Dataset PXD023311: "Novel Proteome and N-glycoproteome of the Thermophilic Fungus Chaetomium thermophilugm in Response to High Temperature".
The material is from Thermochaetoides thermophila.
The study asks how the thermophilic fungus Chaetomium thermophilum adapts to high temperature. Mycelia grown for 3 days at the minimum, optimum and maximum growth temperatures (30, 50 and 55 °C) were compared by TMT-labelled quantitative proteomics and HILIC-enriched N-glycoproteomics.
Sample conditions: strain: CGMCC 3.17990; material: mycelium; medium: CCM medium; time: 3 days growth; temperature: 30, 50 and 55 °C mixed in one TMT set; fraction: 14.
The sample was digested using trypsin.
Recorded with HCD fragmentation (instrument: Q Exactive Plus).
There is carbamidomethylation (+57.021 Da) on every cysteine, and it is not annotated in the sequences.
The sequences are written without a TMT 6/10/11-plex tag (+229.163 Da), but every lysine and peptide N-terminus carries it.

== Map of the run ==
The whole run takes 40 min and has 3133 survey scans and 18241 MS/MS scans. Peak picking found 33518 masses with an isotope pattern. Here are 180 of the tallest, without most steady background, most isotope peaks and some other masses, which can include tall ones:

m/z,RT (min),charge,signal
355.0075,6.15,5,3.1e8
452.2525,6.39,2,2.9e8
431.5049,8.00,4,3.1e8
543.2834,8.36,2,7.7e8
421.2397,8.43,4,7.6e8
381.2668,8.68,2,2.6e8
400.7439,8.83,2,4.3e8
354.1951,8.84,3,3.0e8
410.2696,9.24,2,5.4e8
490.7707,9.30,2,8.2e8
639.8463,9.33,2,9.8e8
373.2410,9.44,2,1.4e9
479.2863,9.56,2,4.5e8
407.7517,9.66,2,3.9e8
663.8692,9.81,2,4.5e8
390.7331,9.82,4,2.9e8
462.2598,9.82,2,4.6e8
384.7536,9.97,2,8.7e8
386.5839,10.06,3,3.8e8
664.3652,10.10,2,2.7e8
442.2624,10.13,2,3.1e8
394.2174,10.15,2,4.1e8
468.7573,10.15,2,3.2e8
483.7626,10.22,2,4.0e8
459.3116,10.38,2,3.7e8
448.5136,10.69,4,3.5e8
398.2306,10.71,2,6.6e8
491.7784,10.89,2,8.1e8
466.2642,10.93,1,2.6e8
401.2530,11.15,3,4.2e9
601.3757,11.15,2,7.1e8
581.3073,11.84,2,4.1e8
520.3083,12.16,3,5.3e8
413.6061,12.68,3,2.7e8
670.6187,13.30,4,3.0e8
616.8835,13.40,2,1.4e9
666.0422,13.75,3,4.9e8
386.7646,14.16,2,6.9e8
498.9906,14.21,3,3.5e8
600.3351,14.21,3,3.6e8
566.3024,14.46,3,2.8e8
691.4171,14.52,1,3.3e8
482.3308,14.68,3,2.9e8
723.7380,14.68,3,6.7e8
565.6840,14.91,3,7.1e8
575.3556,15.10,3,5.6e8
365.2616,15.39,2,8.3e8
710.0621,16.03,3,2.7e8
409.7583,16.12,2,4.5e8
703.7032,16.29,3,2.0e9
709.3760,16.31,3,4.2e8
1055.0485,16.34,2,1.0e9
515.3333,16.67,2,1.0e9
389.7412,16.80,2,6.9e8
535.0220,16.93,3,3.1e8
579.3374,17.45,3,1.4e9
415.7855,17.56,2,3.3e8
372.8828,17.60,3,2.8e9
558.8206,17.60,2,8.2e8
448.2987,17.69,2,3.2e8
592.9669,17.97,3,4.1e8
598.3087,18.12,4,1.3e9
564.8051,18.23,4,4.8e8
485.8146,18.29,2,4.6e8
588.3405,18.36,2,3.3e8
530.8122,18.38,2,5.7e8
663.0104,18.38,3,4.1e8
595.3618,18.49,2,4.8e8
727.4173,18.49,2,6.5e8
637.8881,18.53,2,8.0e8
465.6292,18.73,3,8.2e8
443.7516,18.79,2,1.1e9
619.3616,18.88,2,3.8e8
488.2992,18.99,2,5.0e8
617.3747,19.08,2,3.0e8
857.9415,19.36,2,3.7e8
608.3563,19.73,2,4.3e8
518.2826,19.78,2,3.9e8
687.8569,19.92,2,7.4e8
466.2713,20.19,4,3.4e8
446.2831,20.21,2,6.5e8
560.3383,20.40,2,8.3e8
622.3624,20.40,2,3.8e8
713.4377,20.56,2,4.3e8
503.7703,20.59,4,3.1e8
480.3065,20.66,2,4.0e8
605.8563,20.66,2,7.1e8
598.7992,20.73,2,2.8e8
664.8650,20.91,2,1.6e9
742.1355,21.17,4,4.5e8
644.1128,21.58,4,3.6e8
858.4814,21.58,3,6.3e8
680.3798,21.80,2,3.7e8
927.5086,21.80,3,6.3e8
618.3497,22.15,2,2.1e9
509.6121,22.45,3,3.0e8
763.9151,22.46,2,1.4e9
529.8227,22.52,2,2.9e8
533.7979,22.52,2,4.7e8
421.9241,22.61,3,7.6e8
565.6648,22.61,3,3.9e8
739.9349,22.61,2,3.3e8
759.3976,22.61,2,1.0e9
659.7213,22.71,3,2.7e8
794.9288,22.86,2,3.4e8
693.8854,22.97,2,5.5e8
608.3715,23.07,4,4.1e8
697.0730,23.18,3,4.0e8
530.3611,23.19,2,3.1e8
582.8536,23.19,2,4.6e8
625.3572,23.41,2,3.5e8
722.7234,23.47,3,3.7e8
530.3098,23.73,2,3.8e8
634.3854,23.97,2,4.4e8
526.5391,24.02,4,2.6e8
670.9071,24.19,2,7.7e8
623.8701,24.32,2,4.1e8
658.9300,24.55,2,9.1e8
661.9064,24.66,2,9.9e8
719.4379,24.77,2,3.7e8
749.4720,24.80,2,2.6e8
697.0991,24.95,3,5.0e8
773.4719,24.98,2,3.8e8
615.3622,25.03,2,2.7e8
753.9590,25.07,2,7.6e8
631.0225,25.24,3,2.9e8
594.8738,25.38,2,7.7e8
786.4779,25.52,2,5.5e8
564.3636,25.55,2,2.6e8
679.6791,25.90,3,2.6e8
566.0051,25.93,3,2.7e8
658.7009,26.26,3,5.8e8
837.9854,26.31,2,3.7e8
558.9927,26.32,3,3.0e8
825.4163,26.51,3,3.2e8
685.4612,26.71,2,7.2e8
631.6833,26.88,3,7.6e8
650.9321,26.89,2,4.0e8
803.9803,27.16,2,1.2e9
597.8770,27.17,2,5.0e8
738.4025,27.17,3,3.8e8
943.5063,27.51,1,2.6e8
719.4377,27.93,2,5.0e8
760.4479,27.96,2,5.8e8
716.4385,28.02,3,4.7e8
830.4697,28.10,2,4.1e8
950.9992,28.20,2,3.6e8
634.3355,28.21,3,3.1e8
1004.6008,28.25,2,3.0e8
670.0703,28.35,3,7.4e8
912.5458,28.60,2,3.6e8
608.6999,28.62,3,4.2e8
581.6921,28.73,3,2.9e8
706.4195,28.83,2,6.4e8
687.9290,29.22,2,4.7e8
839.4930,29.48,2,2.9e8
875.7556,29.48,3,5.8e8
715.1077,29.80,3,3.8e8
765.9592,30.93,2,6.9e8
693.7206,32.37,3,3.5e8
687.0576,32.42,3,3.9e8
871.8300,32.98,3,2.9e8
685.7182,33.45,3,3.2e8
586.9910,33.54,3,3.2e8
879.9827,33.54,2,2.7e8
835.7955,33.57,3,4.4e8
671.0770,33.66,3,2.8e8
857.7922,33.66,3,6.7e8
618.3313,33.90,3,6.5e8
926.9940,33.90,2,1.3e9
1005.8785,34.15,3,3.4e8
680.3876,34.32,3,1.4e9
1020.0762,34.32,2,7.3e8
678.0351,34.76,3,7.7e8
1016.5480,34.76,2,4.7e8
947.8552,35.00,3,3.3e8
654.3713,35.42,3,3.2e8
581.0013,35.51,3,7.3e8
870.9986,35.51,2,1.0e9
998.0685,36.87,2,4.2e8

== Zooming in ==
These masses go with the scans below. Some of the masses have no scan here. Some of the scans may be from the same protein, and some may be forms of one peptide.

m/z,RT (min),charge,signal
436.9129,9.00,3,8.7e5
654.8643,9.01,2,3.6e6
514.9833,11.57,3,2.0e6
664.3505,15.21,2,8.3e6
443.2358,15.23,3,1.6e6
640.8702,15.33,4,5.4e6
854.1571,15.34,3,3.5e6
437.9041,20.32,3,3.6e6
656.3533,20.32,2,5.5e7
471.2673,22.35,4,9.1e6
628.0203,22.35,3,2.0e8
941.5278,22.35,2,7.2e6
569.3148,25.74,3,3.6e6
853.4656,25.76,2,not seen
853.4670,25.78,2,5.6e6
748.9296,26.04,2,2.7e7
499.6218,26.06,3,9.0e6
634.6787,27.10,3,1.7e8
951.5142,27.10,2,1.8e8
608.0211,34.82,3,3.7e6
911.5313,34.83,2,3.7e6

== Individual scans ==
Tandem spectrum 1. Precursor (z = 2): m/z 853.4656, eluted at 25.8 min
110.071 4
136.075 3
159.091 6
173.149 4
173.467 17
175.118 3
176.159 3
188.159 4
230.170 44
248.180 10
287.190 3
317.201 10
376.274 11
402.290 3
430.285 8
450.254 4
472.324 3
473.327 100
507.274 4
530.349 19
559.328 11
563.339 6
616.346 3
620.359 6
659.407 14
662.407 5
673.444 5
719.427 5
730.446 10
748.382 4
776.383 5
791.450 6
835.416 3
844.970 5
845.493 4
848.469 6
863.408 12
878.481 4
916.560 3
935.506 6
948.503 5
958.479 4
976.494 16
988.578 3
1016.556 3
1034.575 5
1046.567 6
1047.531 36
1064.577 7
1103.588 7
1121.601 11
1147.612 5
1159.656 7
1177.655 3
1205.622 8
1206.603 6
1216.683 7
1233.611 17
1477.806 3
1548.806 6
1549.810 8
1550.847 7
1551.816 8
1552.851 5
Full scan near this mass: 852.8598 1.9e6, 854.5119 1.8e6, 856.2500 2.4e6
Peaks accounted for: 159.091 (imm(W)); 230.170 (tag ion); 317.201 (b1); 376.274 (y1); 402.290 (a2); 430.285 (b2); 473.327 (y2); 559.328 (b3); 616.346 (b4); 659.407 (y3); 730.446 (y4); 748.382 (a5); 776.383 (b5); 835.416 (a6); 863.408 (b6); 948.503 (a7); 958.479 (b7-H2O); 976.494 (b7); 1047.531 (b8); 1147.612 (y8); 1205.622 (a9); 1233.611 (b9)
Ranking: {"SLEGCSLAWPK": 0.99}
Protein: General negative regulator of transcription subunit 4 (CTHT_0043390, G0S8U0, Chaetomium thermophilum)

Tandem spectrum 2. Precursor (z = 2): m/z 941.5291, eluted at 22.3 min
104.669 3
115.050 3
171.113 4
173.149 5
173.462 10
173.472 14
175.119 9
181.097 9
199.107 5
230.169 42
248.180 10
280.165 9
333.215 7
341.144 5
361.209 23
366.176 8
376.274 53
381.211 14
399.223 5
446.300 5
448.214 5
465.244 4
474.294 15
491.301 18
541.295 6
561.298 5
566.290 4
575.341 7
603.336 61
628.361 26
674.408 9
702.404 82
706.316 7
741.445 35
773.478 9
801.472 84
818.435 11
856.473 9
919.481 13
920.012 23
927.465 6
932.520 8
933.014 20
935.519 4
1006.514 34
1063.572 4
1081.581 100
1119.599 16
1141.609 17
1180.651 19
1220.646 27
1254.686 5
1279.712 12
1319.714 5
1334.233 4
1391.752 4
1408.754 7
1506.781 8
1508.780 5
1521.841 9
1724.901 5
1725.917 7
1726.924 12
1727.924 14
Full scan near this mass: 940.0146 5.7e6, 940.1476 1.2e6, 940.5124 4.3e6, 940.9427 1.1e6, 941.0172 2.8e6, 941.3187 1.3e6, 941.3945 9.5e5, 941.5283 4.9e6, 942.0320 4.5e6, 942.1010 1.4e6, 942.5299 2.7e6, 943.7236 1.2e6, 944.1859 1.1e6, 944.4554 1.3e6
Peaks accounted for: 230.169 (tag ion); 333.215 (a1); 341.144 (int PQD); 361.209 (b1); 366.176 (int DIH); 376.274 (y1); 446.300 (a2); 474.294 (b2); 491.301 (y2); 541.295 (y7^2); 575.341 (a3); 603.336 (b3); 628.361 (y3); 674.408 (a4); 702.404 (b4); 706.316 (int PQDIHD); 741.445 (y4); 773.478 (a5); 801.472 (b5); 856.473 (y5); 932.520 (p-H2O^2); 933.014 (p-NH3^2); 1063.572 (y7-H2O); 1081.581 (y7); 1141.609 (b8); 1180.651 (y8); 1254.686 (b9); 1279.712 (y9); 1391.752 (b10); 1408.754 (y10); 1506.781 (b11); 1521.841 (y11)
Ranking: {"MLEVVPQDIHDK": 0.99}
Protein: Fructose-1,6-bisphosphatase (CTHT_0042460, G0SAJ0, Chaetomium thermophilum)

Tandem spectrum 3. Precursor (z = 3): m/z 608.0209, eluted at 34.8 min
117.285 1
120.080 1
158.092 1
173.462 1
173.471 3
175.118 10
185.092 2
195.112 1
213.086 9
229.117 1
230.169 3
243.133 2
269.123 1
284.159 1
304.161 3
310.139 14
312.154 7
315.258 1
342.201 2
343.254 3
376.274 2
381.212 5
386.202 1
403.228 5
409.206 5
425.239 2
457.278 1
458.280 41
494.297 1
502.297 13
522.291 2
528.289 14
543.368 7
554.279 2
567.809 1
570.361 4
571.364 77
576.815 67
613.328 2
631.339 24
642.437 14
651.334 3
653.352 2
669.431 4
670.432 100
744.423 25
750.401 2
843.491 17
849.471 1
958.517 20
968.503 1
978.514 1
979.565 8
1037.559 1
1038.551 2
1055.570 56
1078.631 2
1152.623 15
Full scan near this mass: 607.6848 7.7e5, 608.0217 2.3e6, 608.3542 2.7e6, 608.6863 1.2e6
Peaks accounted for: 158.092 (y1-NH3); 175.118 (y1); 185.092 (int PD-CO); 195.112 (int PP); 213.086 (int PD); 229.117 (int DL); 230.169 (tag ion); 243.133 (int LE); 304.161 (y2); 310.139 (int PPD); 312.154 (int PDV); 315.258 (a1); 342.201 (int VLE); 343.254 (b1); 386.202 (y3-NH3); 403.228 (y3); 409.206 (int VPPD); 425.239 (int DLVP); 458.280 (b2); 502.297 (y4); 522.291 (int PPDVL); 528.289 (y9^2); 543.368 (a3); 554.279 (int PDVLE); 567.809 (y10-H2O^2); 571.364 (b3); 576.815 (y10^2); 613.328 (y5-H2O); 631.339 (y5); 642.437 (a4); 651.334 (int PPDVLE); 653.352 (int PDVLEV); 670.432 (b4); 744.423 (y6); 843.491 (y7); 958.517 (y8); 979.565 (b7); 1037.559 (y9-H2O); 1038.551 (y9-NH3); 1055.570 (y9); 1078.631 (b8); 1152.623 (y10)
Ranking: {"LDLVPPDVLEVVER": 0.99}
Protein: Chromatin modification-related protein (CTHT_0006750, G0RYH9, Chaetomium thermophilum)

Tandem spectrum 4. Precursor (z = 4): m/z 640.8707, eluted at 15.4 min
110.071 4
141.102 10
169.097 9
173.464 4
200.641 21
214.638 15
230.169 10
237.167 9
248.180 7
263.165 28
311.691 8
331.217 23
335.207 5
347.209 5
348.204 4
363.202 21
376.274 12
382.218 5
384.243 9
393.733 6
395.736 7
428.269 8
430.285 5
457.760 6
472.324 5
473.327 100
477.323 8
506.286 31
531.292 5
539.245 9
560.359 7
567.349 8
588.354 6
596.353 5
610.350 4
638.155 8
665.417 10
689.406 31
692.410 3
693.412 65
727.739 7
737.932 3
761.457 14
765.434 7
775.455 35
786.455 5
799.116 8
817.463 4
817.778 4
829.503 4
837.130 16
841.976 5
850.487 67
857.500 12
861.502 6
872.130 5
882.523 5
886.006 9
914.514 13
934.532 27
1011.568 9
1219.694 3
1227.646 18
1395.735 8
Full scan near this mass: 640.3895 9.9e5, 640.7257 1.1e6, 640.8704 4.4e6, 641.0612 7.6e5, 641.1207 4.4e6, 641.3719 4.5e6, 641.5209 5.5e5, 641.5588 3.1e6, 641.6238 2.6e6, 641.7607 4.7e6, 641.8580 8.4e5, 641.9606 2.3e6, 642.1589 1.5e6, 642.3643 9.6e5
Peaks accounted for: 141.102 (int PA-CO); 169.097 (int PA); 230.169 (tag ion); 237.167 (y2^2); 331.217 (b1); 363.202 (int PPPA); 376.274 (y1); 382.218 (int PQR); 428.269 (b2); 457.760 (y6^2); 473.327 (y2); 506.286 (y7^2); 531.292 (int PPPAPA); 539.245 (int PPQTD); 588.354 (y3); 665.417 (a5); 689.406 (y4); 693.412 (b5); 737.932 (y11^2); 775.455 (b13^2); 817.463 (y5); 841.976 (y13-NH3^2); 850.487 (y13^2); 861.502 (b7); 886.006 (y14^2); 914.514 (y6); 934.532 (y15^2); 1011.568 (y7)
Ranking: {"TPPPAPAPQRPPLPPQTDPK": 0.99}
Protein: Eukaryotic translation initiation factor 2 subunit gamma (CTHT_0054370, G0SBQ1, Chaetomium thermophilum)

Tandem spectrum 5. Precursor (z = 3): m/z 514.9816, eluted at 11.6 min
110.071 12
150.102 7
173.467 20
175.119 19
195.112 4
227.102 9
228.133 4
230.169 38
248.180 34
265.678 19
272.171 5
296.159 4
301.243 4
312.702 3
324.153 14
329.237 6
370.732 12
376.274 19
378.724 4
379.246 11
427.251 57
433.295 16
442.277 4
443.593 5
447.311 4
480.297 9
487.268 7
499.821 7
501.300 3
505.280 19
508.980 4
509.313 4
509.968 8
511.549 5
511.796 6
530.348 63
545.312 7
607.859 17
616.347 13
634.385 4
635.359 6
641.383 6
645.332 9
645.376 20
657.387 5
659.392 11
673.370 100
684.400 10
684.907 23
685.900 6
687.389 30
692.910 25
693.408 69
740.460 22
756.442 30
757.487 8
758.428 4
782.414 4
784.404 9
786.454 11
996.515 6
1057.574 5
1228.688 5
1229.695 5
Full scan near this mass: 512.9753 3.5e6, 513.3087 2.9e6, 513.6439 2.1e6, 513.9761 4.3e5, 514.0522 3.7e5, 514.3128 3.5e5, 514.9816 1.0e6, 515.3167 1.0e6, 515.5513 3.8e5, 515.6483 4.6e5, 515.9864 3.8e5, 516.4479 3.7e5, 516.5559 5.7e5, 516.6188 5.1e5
Peaks accounted for: 175.119 (y1); 230.169 (tag ion); 301.243 (a1); 329.237 (b1); 370.732 (y4-NH3^2); 379.246 (y4^2); 499.821 (y7^2); 508.980 (p-H2O^3); 509.313 (p-NH3^3); 545.312 (b3); 607.859 (y9^2); 616.347 (b4); 659.392 (a5); 684.907 (b9^2); 687.389 (b5); 740.460 (y4-NH3); 757.487 (y4); 786.454 (b6)
Ranking: {"VSEAAVPQKR": 0.65}
Protein: RNA polymerase II assembly factor Rtp1 C-terminal domain-containing protein (CTHT_0002900, G0RZG7, Chaetomium thermophilum), if the peptide is right

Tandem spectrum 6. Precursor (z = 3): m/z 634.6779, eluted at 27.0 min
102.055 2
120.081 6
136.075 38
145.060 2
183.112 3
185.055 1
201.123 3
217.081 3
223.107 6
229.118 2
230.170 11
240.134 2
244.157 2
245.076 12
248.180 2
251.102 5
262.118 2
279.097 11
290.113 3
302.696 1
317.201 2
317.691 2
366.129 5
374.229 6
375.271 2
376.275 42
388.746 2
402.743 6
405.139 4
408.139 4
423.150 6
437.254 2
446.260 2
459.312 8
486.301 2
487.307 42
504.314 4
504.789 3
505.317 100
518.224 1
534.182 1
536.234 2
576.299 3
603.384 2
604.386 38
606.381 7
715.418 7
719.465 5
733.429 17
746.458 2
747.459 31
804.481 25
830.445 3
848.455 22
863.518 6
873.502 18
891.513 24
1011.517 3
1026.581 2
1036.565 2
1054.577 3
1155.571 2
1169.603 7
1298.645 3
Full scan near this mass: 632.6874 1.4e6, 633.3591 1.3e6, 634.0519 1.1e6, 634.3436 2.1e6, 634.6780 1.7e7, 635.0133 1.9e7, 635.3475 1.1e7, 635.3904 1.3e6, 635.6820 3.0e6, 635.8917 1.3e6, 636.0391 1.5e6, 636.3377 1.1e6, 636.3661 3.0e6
Peaks accounted for: 102.055 (imm(E)); 120.081 (imm(F)); 136.075 (imm(Y)); 145.060 (int GS); 201.123 (int EV-CO); 217.081 (int DE-CO); 223.107 (int SY-CO); 229.118 (int EV); 230.170 (tag ion); 244.157 (y2-H2O^2); 245.076 (int DE); 251.102 (int SY); 279.097 (int YD); 302.696 (y3^2); 317.201 (b1); 366.129 (int SYD); 376.275 (y1); 408.139 (int YDE); 423.150 (int GSYD); 459.312 (a3); 487.307 (b3); 505.317 (y2); 604.386 (y3); 715.418 (y4-H2O); 719.465 (a5); 733.429 (y4); 747.459 (b5); 804.481 (b6); 830.445 (y5-H2O); 848.455 (y5); 863.518 (a7); 873.502 (b7-H2O); 891.513 (b7); 1011.517 (y6); 1026.581 (a8); 1036.565 (b8-H2O); 1054.577 (b8); 1155.571 (y8); 1169.603 (b9); 1298.645 (b10)
Ranking: {"SGIFLGSYDEVEK": 0.99}
Protein: Fructose-1,6-bisphosphatase (CTHT_0042460, G0SAJ0, Chaetomium thermophilum)

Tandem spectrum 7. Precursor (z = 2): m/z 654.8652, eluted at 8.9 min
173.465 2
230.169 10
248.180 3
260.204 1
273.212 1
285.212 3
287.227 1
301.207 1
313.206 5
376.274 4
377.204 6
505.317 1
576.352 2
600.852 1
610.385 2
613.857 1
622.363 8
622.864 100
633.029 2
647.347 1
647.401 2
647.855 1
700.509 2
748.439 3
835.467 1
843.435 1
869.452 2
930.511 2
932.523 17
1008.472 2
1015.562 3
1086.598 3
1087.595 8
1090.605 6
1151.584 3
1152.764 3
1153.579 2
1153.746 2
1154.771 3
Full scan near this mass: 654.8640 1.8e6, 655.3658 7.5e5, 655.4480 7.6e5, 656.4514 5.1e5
Peaks accounted for: 230.169 (tag ion); 376.274 (y1); 377.204 (b1); 505.317 (y2); 576.352 (y3); 622.864 (p-CH4SO^2); 748.439 (y5); 835.467 (y6); 869.452 (b7-CH4SO); 932.523 (y7)
Ranking: {"M(+15.99)PSTAAEK": 0.99}
Protein: General negative regulator of transcription subunit 4 (CTHT_0043390, G0S8U0, Chaetomium thermophilum)

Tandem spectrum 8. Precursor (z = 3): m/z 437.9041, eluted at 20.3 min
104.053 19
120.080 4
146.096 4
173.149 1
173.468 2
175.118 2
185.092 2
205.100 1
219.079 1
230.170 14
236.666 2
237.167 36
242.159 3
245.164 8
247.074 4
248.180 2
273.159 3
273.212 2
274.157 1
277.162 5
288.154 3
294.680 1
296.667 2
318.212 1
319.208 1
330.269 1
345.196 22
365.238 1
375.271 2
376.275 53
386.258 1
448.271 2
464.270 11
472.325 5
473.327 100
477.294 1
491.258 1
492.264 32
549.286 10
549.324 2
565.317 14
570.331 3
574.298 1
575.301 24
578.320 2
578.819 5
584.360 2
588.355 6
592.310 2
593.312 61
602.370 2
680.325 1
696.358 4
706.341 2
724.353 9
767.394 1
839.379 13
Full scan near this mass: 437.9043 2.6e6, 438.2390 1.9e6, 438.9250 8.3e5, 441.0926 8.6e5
Peaks accounted for: 104.053 (imm(M)); 120.080 (imm(F)); 219.079 (int MD-CO); 230.170 (tag ion); 237.167 (y2^2); 247.074 (int MD); 294.680 (y3^2); 345.196 (b1); 376.275 (y1); 464.270 (a2); 473.327 (y2); 492.264 (b2); 565.317 (a3); 575.301 (b3-H2O); 588.355 (y3); 593.312 (b3); 696.358 (a4); 706.341 (b4-H2O); 724.353 (b4); 839.379 (b5)
Ranking: {"DFTMDPK": 0.99}
Protein: Eukaryotic translation initiation factor 2 subunit gamma (CTHT_0054370, G0SBQ1, Chaetomium thermophilum)

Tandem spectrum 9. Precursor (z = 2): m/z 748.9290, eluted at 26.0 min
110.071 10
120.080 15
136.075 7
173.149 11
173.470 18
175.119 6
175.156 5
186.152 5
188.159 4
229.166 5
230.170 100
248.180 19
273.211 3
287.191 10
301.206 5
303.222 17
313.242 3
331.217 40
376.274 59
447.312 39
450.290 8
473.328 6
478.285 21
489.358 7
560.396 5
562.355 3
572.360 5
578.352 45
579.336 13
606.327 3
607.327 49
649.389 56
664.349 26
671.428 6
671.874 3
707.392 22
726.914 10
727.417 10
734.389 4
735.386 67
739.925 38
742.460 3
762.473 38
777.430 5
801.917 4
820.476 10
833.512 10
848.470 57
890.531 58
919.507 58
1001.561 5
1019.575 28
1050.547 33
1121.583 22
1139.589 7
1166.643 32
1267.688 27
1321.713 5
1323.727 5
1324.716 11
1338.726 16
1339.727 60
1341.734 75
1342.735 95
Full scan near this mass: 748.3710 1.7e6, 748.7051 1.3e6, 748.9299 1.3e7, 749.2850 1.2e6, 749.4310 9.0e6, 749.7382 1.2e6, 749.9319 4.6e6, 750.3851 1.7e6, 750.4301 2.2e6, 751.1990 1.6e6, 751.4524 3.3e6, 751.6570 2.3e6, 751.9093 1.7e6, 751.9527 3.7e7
Peaks accounted for: 120.080 (imm(F)); 230.170 (tag ion); 303.222 (a1); 331.217 (b1); 376.274 (y1); 447.312 (y2); 450.290 (a2); 478.285 (b2); 578.352 (y3); 579.336 (a3); 607.327 (b3); 649.389 (y4); 664.349 (b4); 707.392 (a5); 735.386 (b5); 739.925 (p-H2O^2); 762.473 (y5); 820.476 (a6); 833.512 (y6); 848.470 (b6); 890.531 (y7); 919.507 (b7); 1001.561 (y8-H2O); 1019.575 (y8); 1050.547 (b8); 1121.583 (b9); 1166.643 (y9)
Ranking: {"TFEGALAMAK": 0.99}
Protein: Putative GAMM1 protein (CTHT_0046200, G0S9K4, Chaetomium thermophilum)

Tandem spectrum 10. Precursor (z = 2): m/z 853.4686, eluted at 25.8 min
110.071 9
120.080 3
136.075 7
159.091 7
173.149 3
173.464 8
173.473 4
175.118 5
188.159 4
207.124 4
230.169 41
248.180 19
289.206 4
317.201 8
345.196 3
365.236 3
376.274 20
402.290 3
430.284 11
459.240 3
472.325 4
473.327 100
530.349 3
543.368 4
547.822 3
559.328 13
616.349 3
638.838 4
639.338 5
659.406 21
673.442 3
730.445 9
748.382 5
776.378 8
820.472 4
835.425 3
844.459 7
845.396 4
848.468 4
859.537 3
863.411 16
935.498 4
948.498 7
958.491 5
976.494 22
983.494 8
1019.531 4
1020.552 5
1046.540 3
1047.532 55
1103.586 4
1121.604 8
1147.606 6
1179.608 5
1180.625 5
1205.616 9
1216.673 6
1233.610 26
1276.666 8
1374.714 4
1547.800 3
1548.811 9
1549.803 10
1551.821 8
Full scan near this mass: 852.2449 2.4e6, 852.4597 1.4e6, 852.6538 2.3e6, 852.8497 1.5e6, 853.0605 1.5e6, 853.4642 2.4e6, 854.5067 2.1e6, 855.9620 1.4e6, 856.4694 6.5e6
Same precursor as scan 1 and at about the same time. Recurring here: scan 1's b7, b8, b9, y1, y2, y3, y4 and y8.
Peaks accounted for: 159.091 (imm(W)); 230.169 (tag ion); 289.206 (a1); 317.201 (b1); 376.274 (y1); 402.290 (a2); 430.284 (b2); 473.327 (y2); 559.328 (b3); 616.349 (b4); 659.406 (y3); 730.445 (y4); 748.382 (a5); 776.378 (b5); 844.459 (p-H2O^2); 845.396 (b6-H2O); 863.411 (b6); 948.498 (a7); 958.491 (b7-H2O); 976.494 (b7); 1019.531 (a8); 1047.532 (b8); 1147.606 (y8); 1205.616 (a9); 1233.610 (b9)
Ranking: {"SLEGCSLAWPK": 0.99}
Protein: General negative regulator of transcription subunit 4 (CTHT_0043390, G0S8U0, Chaetomium thermophilum)

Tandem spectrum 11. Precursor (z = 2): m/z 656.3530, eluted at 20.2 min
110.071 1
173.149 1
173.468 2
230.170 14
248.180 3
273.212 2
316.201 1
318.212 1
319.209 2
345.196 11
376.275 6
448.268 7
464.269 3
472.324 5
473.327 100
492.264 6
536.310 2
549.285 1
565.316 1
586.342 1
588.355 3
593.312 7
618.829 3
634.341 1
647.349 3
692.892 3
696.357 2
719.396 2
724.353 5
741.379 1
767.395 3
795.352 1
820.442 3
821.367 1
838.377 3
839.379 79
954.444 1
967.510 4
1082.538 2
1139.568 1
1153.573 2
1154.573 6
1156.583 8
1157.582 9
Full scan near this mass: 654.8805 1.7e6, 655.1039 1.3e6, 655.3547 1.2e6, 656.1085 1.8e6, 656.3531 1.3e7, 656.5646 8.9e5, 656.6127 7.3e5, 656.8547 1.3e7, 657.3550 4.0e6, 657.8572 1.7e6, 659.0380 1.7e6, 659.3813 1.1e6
The same neutral mass as scan 8, at another charge and at about the same time. Shared peaks include that scan's b1, b2, b3, b4, b5, y1, y2 and y3.
Peaks accounted for: 230.170 (tag ion); 345.196 (b1); 376.275 (y1); 464.269 (a2); 473.327 (y2); 492.264 (b2); 565.316 (a3); 588.355 (y3); 593.312 (b3); 647.349 (p-H2O^2); 696.357 (a4); 719.396 (y4); 724.353 (b4); 820.442 (y5); 821.367 (b5-H2O); 839.379 (b5); 967.510 (y6)
Ranking: {"DFTMDPK": 0.99}
Protein: Eukaryotic translation initiation factor 2 subunit gamma (CTHT_0054370, G0SBQ1, Chaetomium thermophilum)

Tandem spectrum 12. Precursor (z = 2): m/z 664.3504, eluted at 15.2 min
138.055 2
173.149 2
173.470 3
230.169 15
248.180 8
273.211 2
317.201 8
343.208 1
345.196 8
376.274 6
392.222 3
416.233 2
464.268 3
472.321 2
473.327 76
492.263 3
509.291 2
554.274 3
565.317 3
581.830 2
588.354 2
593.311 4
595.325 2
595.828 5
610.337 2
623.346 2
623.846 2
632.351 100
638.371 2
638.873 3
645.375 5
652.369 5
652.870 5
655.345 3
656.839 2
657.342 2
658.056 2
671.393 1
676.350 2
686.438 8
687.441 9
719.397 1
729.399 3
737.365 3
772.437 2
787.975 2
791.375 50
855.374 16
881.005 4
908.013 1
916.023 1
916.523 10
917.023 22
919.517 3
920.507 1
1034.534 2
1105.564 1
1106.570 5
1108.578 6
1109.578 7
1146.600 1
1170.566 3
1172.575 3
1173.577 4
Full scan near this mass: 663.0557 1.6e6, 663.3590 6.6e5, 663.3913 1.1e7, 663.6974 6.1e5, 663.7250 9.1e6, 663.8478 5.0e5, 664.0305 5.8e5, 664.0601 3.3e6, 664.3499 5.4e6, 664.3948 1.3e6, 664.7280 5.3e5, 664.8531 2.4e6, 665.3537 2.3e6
Against scan 11, this peptide measures about 15.99 Da heavier. Shared peaks include that scan's b1, b2, b3, y1, y2 and y3. Shifted by that mass: scan 11's b5 to 855.374.
Peaks accounted for: 230.169 (tag ion); 317.201 (a1); 345.196 (b1); 376.274 (y1); 464.268 (a2); 473.327 (y2); 492.263 (b2); 565.317 (a3); 588.354 (y3); 593.311 (b3); 632.351 (p-CH4SO^2); 655.345 (p-H2O^2); 671.393 (y4-CH4SO); 676.350 (b4-CH4SO); 772.437 (y5-CH4SO); 791.375 (b5-CH4SO); 855.374 (b5)
Ranking: {"DFTM(+15.99)DPK": 0.99}
Protein: Eukaryotic translation initiation factor 2 subunit gamma (CTHT_0054370, G0SBQ1, Chaetomium thermophilum)

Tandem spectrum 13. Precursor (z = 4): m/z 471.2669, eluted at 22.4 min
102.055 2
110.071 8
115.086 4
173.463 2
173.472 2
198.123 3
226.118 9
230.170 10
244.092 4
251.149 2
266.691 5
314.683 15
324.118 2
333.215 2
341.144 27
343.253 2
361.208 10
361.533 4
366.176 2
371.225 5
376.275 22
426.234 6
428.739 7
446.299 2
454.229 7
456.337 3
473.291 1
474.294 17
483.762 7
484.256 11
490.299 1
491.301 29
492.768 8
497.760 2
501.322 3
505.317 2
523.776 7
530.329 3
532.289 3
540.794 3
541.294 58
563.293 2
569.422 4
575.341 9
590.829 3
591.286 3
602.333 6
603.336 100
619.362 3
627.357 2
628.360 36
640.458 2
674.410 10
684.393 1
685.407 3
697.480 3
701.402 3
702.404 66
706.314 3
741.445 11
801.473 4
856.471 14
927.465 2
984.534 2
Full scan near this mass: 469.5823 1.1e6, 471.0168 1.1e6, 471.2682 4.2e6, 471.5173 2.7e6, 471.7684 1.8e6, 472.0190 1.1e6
The same neutral mass as scan 2, in a different charge state and at about the same time. Recurring here: scan 2's b4, b5, y1, y2, y3, y4, y5 and y7^2.
Peaks accounted for: 102.055 (imm(E)); 110.071 (imm(H)); 198.123 (int PQ-CO); 226.118 (int PQ); 230.170 (tag ion); 244.092 (int QD); 251.149 (int IH); 314.683 (y3^2); 333.215 (a1); 341.144 (int PQD); 361.208 (b1); 366.176 (int DIH); 371.225 (y4^2); 376.275 (y1); 428.739 (y5^2); 446.299 (a2); 454.229 (int PQDI); 473.291 (y2-H2O); 474.294 (b2); 483.762 (y6-H2O^2); 484.256 (y6-NH3^2); 491.301 (y2); 492.768 (y6^2); 532.289 (y7-H2O^2); 541.294 (y7^2); 575.341 (a3); 590.829 (y8^2); 591.286 (int PQDIH); 603.336 (b3); 628.360 (y3); 674.410 (a4); 684.393 (b4-H2O); 702.404 (b4); 706.314 (int PQDIHD); 741.445 (y4); 801.473 (b5); 856.471 (y5); 984.534 (y6)
Ranking: {"MLEVVPQDIHDK": 0.99}
Protein: Fructose-1,6-bisphosphatase (CTHT_0042460, G0SAJ0, Chaetomium thermophilum)
Likely also present: ILIAGPNEK (3+), giving 456.337 (b2); 505.317 (y2); 569.422 (b3); 619.362 (y3); 640.458 (b4); 697.480 (b5)

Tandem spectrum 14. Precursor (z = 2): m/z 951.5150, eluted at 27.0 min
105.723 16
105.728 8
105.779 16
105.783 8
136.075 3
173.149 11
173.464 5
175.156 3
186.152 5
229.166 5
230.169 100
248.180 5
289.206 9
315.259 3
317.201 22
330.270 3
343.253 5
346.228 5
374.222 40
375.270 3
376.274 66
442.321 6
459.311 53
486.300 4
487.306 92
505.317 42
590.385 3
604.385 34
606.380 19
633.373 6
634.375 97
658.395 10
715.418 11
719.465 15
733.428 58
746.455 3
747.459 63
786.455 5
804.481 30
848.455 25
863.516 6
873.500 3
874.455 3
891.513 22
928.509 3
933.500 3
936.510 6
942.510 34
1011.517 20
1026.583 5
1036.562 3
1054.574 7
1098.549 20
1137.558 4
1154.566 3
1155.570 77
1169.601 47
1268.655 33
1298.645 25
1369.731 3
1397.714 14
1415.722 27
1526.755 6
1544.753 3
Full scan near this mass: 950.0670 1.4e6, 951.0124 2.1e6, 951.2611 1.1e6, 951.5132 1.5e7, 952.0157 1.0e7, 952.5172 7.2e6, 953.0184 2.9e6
Same neutral mass as scan 6, at another charge and at about the same time. Shared peaks include scan 6's b10, y1, y2, y3, y4, y5, y6 and y8.
Peaks accounted for: 136.075 (imm(Y)); 230.169 (tag ion); 289.206 (a1); 317.201 (b1); 346.228 (a2); 374.222 (b2); 376.274 (y1); 459.311 (a3); 487.306 (b3); 505.317 (y2); 604.385 (y3); 606.380 (a4); 634.375 (b4); 715.418 (y4-H2O); 719.465 (a5); 733.428 (y4); 747.459 (b5); 804.481 (b6); 848.455 (y5); 863.516 (a7); 873.500 (b7-H2O); 891.513 (b7); 942.510 (p-H2O^2); 1011.517 (y6); 1026.583 (a8); 1036.562 (b8-H2O); 1054.574 (b8); 1098.549 (y7); 1137.558 (y8-H2O); 1155.570 (y8); 1169.601 (b9); 1268.655 (y9); 1298.645 (b10); 1397.714 (b11); 1415.722 (y10); 1526.755 (b12)
Ranking: {"SGIFLGSYDEVEK": 0.99}
Protein: Fructose-1,6-bisphosphatase (CTHT_0042460, G0SAJ0, Chaetomium thermophilum)

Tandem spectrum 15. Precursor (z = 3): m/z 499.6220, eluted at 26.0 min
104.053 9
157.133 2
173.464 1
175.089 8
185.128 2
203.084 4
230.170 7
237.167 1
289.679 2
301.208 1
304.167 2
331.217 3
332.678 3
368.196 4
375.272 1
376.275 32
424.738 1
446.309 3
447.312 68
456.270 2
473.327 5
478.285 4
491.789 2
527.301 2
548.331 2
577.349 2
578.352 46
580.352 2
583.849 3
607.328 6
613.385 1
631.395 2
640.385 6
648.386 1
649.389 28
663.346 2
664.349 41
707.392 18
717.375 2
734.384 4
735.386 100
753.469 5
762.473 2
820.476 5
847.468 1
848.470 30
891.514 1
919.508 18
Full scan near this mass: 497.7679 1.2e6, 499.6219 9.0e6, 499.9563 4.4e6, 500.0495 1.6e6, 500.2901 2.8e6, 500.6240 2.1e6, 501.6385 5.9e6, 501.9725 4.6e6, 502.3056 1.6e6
Same neutral mass as scan 9, in a different charge state and at about the same time. Shared peaks include that scan's b5, b6, b7, y1, y2, y3, y4 and y5.
Peaks accounted for: 104.053 (imm(M)); 157.133 (int AL-CO); 175.089 (int AM-CO); 185.128 (int AL); 203.084 (int AM); 230.170 (tag ion); 289.679 (y3^2); 331.217 (b1); 376.275 (y1); 447.312 (y2); 478.285 (b2); 578.352 (y3); 607.328 (b3); 649.389 (y4); 664.349 (b4); 707.392 (a5); 717.375 (b5-H2O); 735.386 (b5); 762.473 (y5); 820.476 (a6); 848.470 (b6); 891.514 (a7); 919.508 (b7)
Ranking: {"TFEGALAMAK": 0.99}
Protein: Putative GAMM1 protein (CTHT_0046200, G0S9K4, Chaetomium thermophilum)

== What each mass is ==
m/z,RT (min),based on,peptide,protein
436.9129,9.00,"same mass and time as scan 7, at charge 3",M(+15.99)PSTAAEK,General negative regulator of transcription subunit 4 (G0S8U0)
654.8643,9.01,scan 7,M(+15.99)PSTAAEK,General negative regulator of transcription subunit 4 (G0S8U0)
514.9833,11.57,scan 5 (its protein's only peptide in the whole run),VSEAAVPQKR (uncertain),"RNA polymerase II assembly factor Rtp1 C-terminal domain-containing protein (G0RZG7), if the peptide is right (rests on one peptide)"
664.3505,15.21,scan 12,DFTM(+15.99)DPK,Eukaryotic translation initiation factor 2 subunit gamma (G0SBQ1)
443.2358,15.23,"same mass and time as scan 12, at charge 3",DFTM(+15.99)DPK,Eukaryotic translation initiation factor 2 subunit gamma (G0SBQ1)
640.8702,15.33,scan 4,TPPPAPAPQRPPLPPQTDPK,Eukaryotic translation initiation factor 2 subunit gamma (G0SBQ1)
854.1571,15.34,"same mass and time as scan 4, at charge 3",TPPPAPAPQRPPLPPQTDPK,Eukaryotic translation initiation factor 2 subunit gamma (G0SBQ1)
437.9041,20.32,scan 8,DFTMDPK,Eukaryotic translation initiation factor 2 subunit gamma (G0SBQ1)
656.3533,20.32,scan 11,DFTMDPK,Eukaryotic translation initiation factor 2 subunit gamma (G0SBQ1)
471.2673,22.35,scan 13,MLEVVPQDIHDK,"Fructose-1,6-bisphosphatase (G0SAJ0)"
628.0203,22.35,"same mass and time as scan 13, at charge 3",MLEVVPQDIHDK,"Fructose-1,6-bisphosphatase (G0SAJ0)"
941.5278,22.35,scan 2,MLEVVPQDIHDK,"Fructose-1,6-bisphosphatase (G0SAJ0)"
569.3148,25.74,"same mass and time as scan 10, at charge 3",SLEGCSLAWPK,General negative regulator of transcription subunit 4 (G0S8U0)
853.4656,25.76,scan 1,SLEGCSLAWPK,General negative regulator of transcription subunit 4 (G0S8U0)
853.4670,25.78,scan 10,SLEGCSLAWPK,General negative regulator of transcription subunit 4 (G0S8U0)
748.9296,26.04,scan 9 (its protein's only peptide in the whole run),TFEGALAMAK,Putative GAMM1 protein (G0S9K4) (rests on one peptide)
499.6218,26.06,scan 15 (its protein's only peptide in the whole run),TFEGALAMAK,Putative GAMM1 protein (G0S9K4) (rests on one peptide)
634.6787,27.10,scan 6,SGIFLGSYDEVEK,"Fructose-1,6-bisphosphatase (G0SAJ0)"
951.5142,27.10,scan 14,SGIFLGSYDEVEK,"Fructose-1,6-bisphosphatase (G0SAJ0)"
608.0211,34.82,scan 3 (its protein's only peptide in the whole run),LDLVPPDVLEVVER,Chromatin modification-related protein (G0RYH9) (rests on one peptide)
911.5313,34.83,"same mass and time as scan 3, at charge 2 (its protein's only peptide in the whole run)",LDLVPPDVLEVVER,Chromatin modification-related protein (G0RYH9) (rests on one peptide)

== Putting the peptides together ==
- Scans 1, 7 and 10: 2 peptides of General negative regulator of transcription subunit 4 (CTHT_0043390, G0S8U0, Chaetomium thermophilum). These scans cover residues 358-365 and 381-391 of its 1709 residues.
- Scans 2, 6, 13 and 14: 2 peptides of Fructose-1,6-bisphosphatase (CTHT_0042460, G0SAJ0, Chaetomium thermophilum). These scans cover residues 315-339 of its 354 residues.
- Scans 4, 8, 11 and 12: 2 peptides of Eukaryotic translation initiation factor 2 subunit gamma (CTHT_0054370, G0SBQ1, Chaetomium thermophilum). These scans cover residues 47-66 and 294-300 of its 513 residues.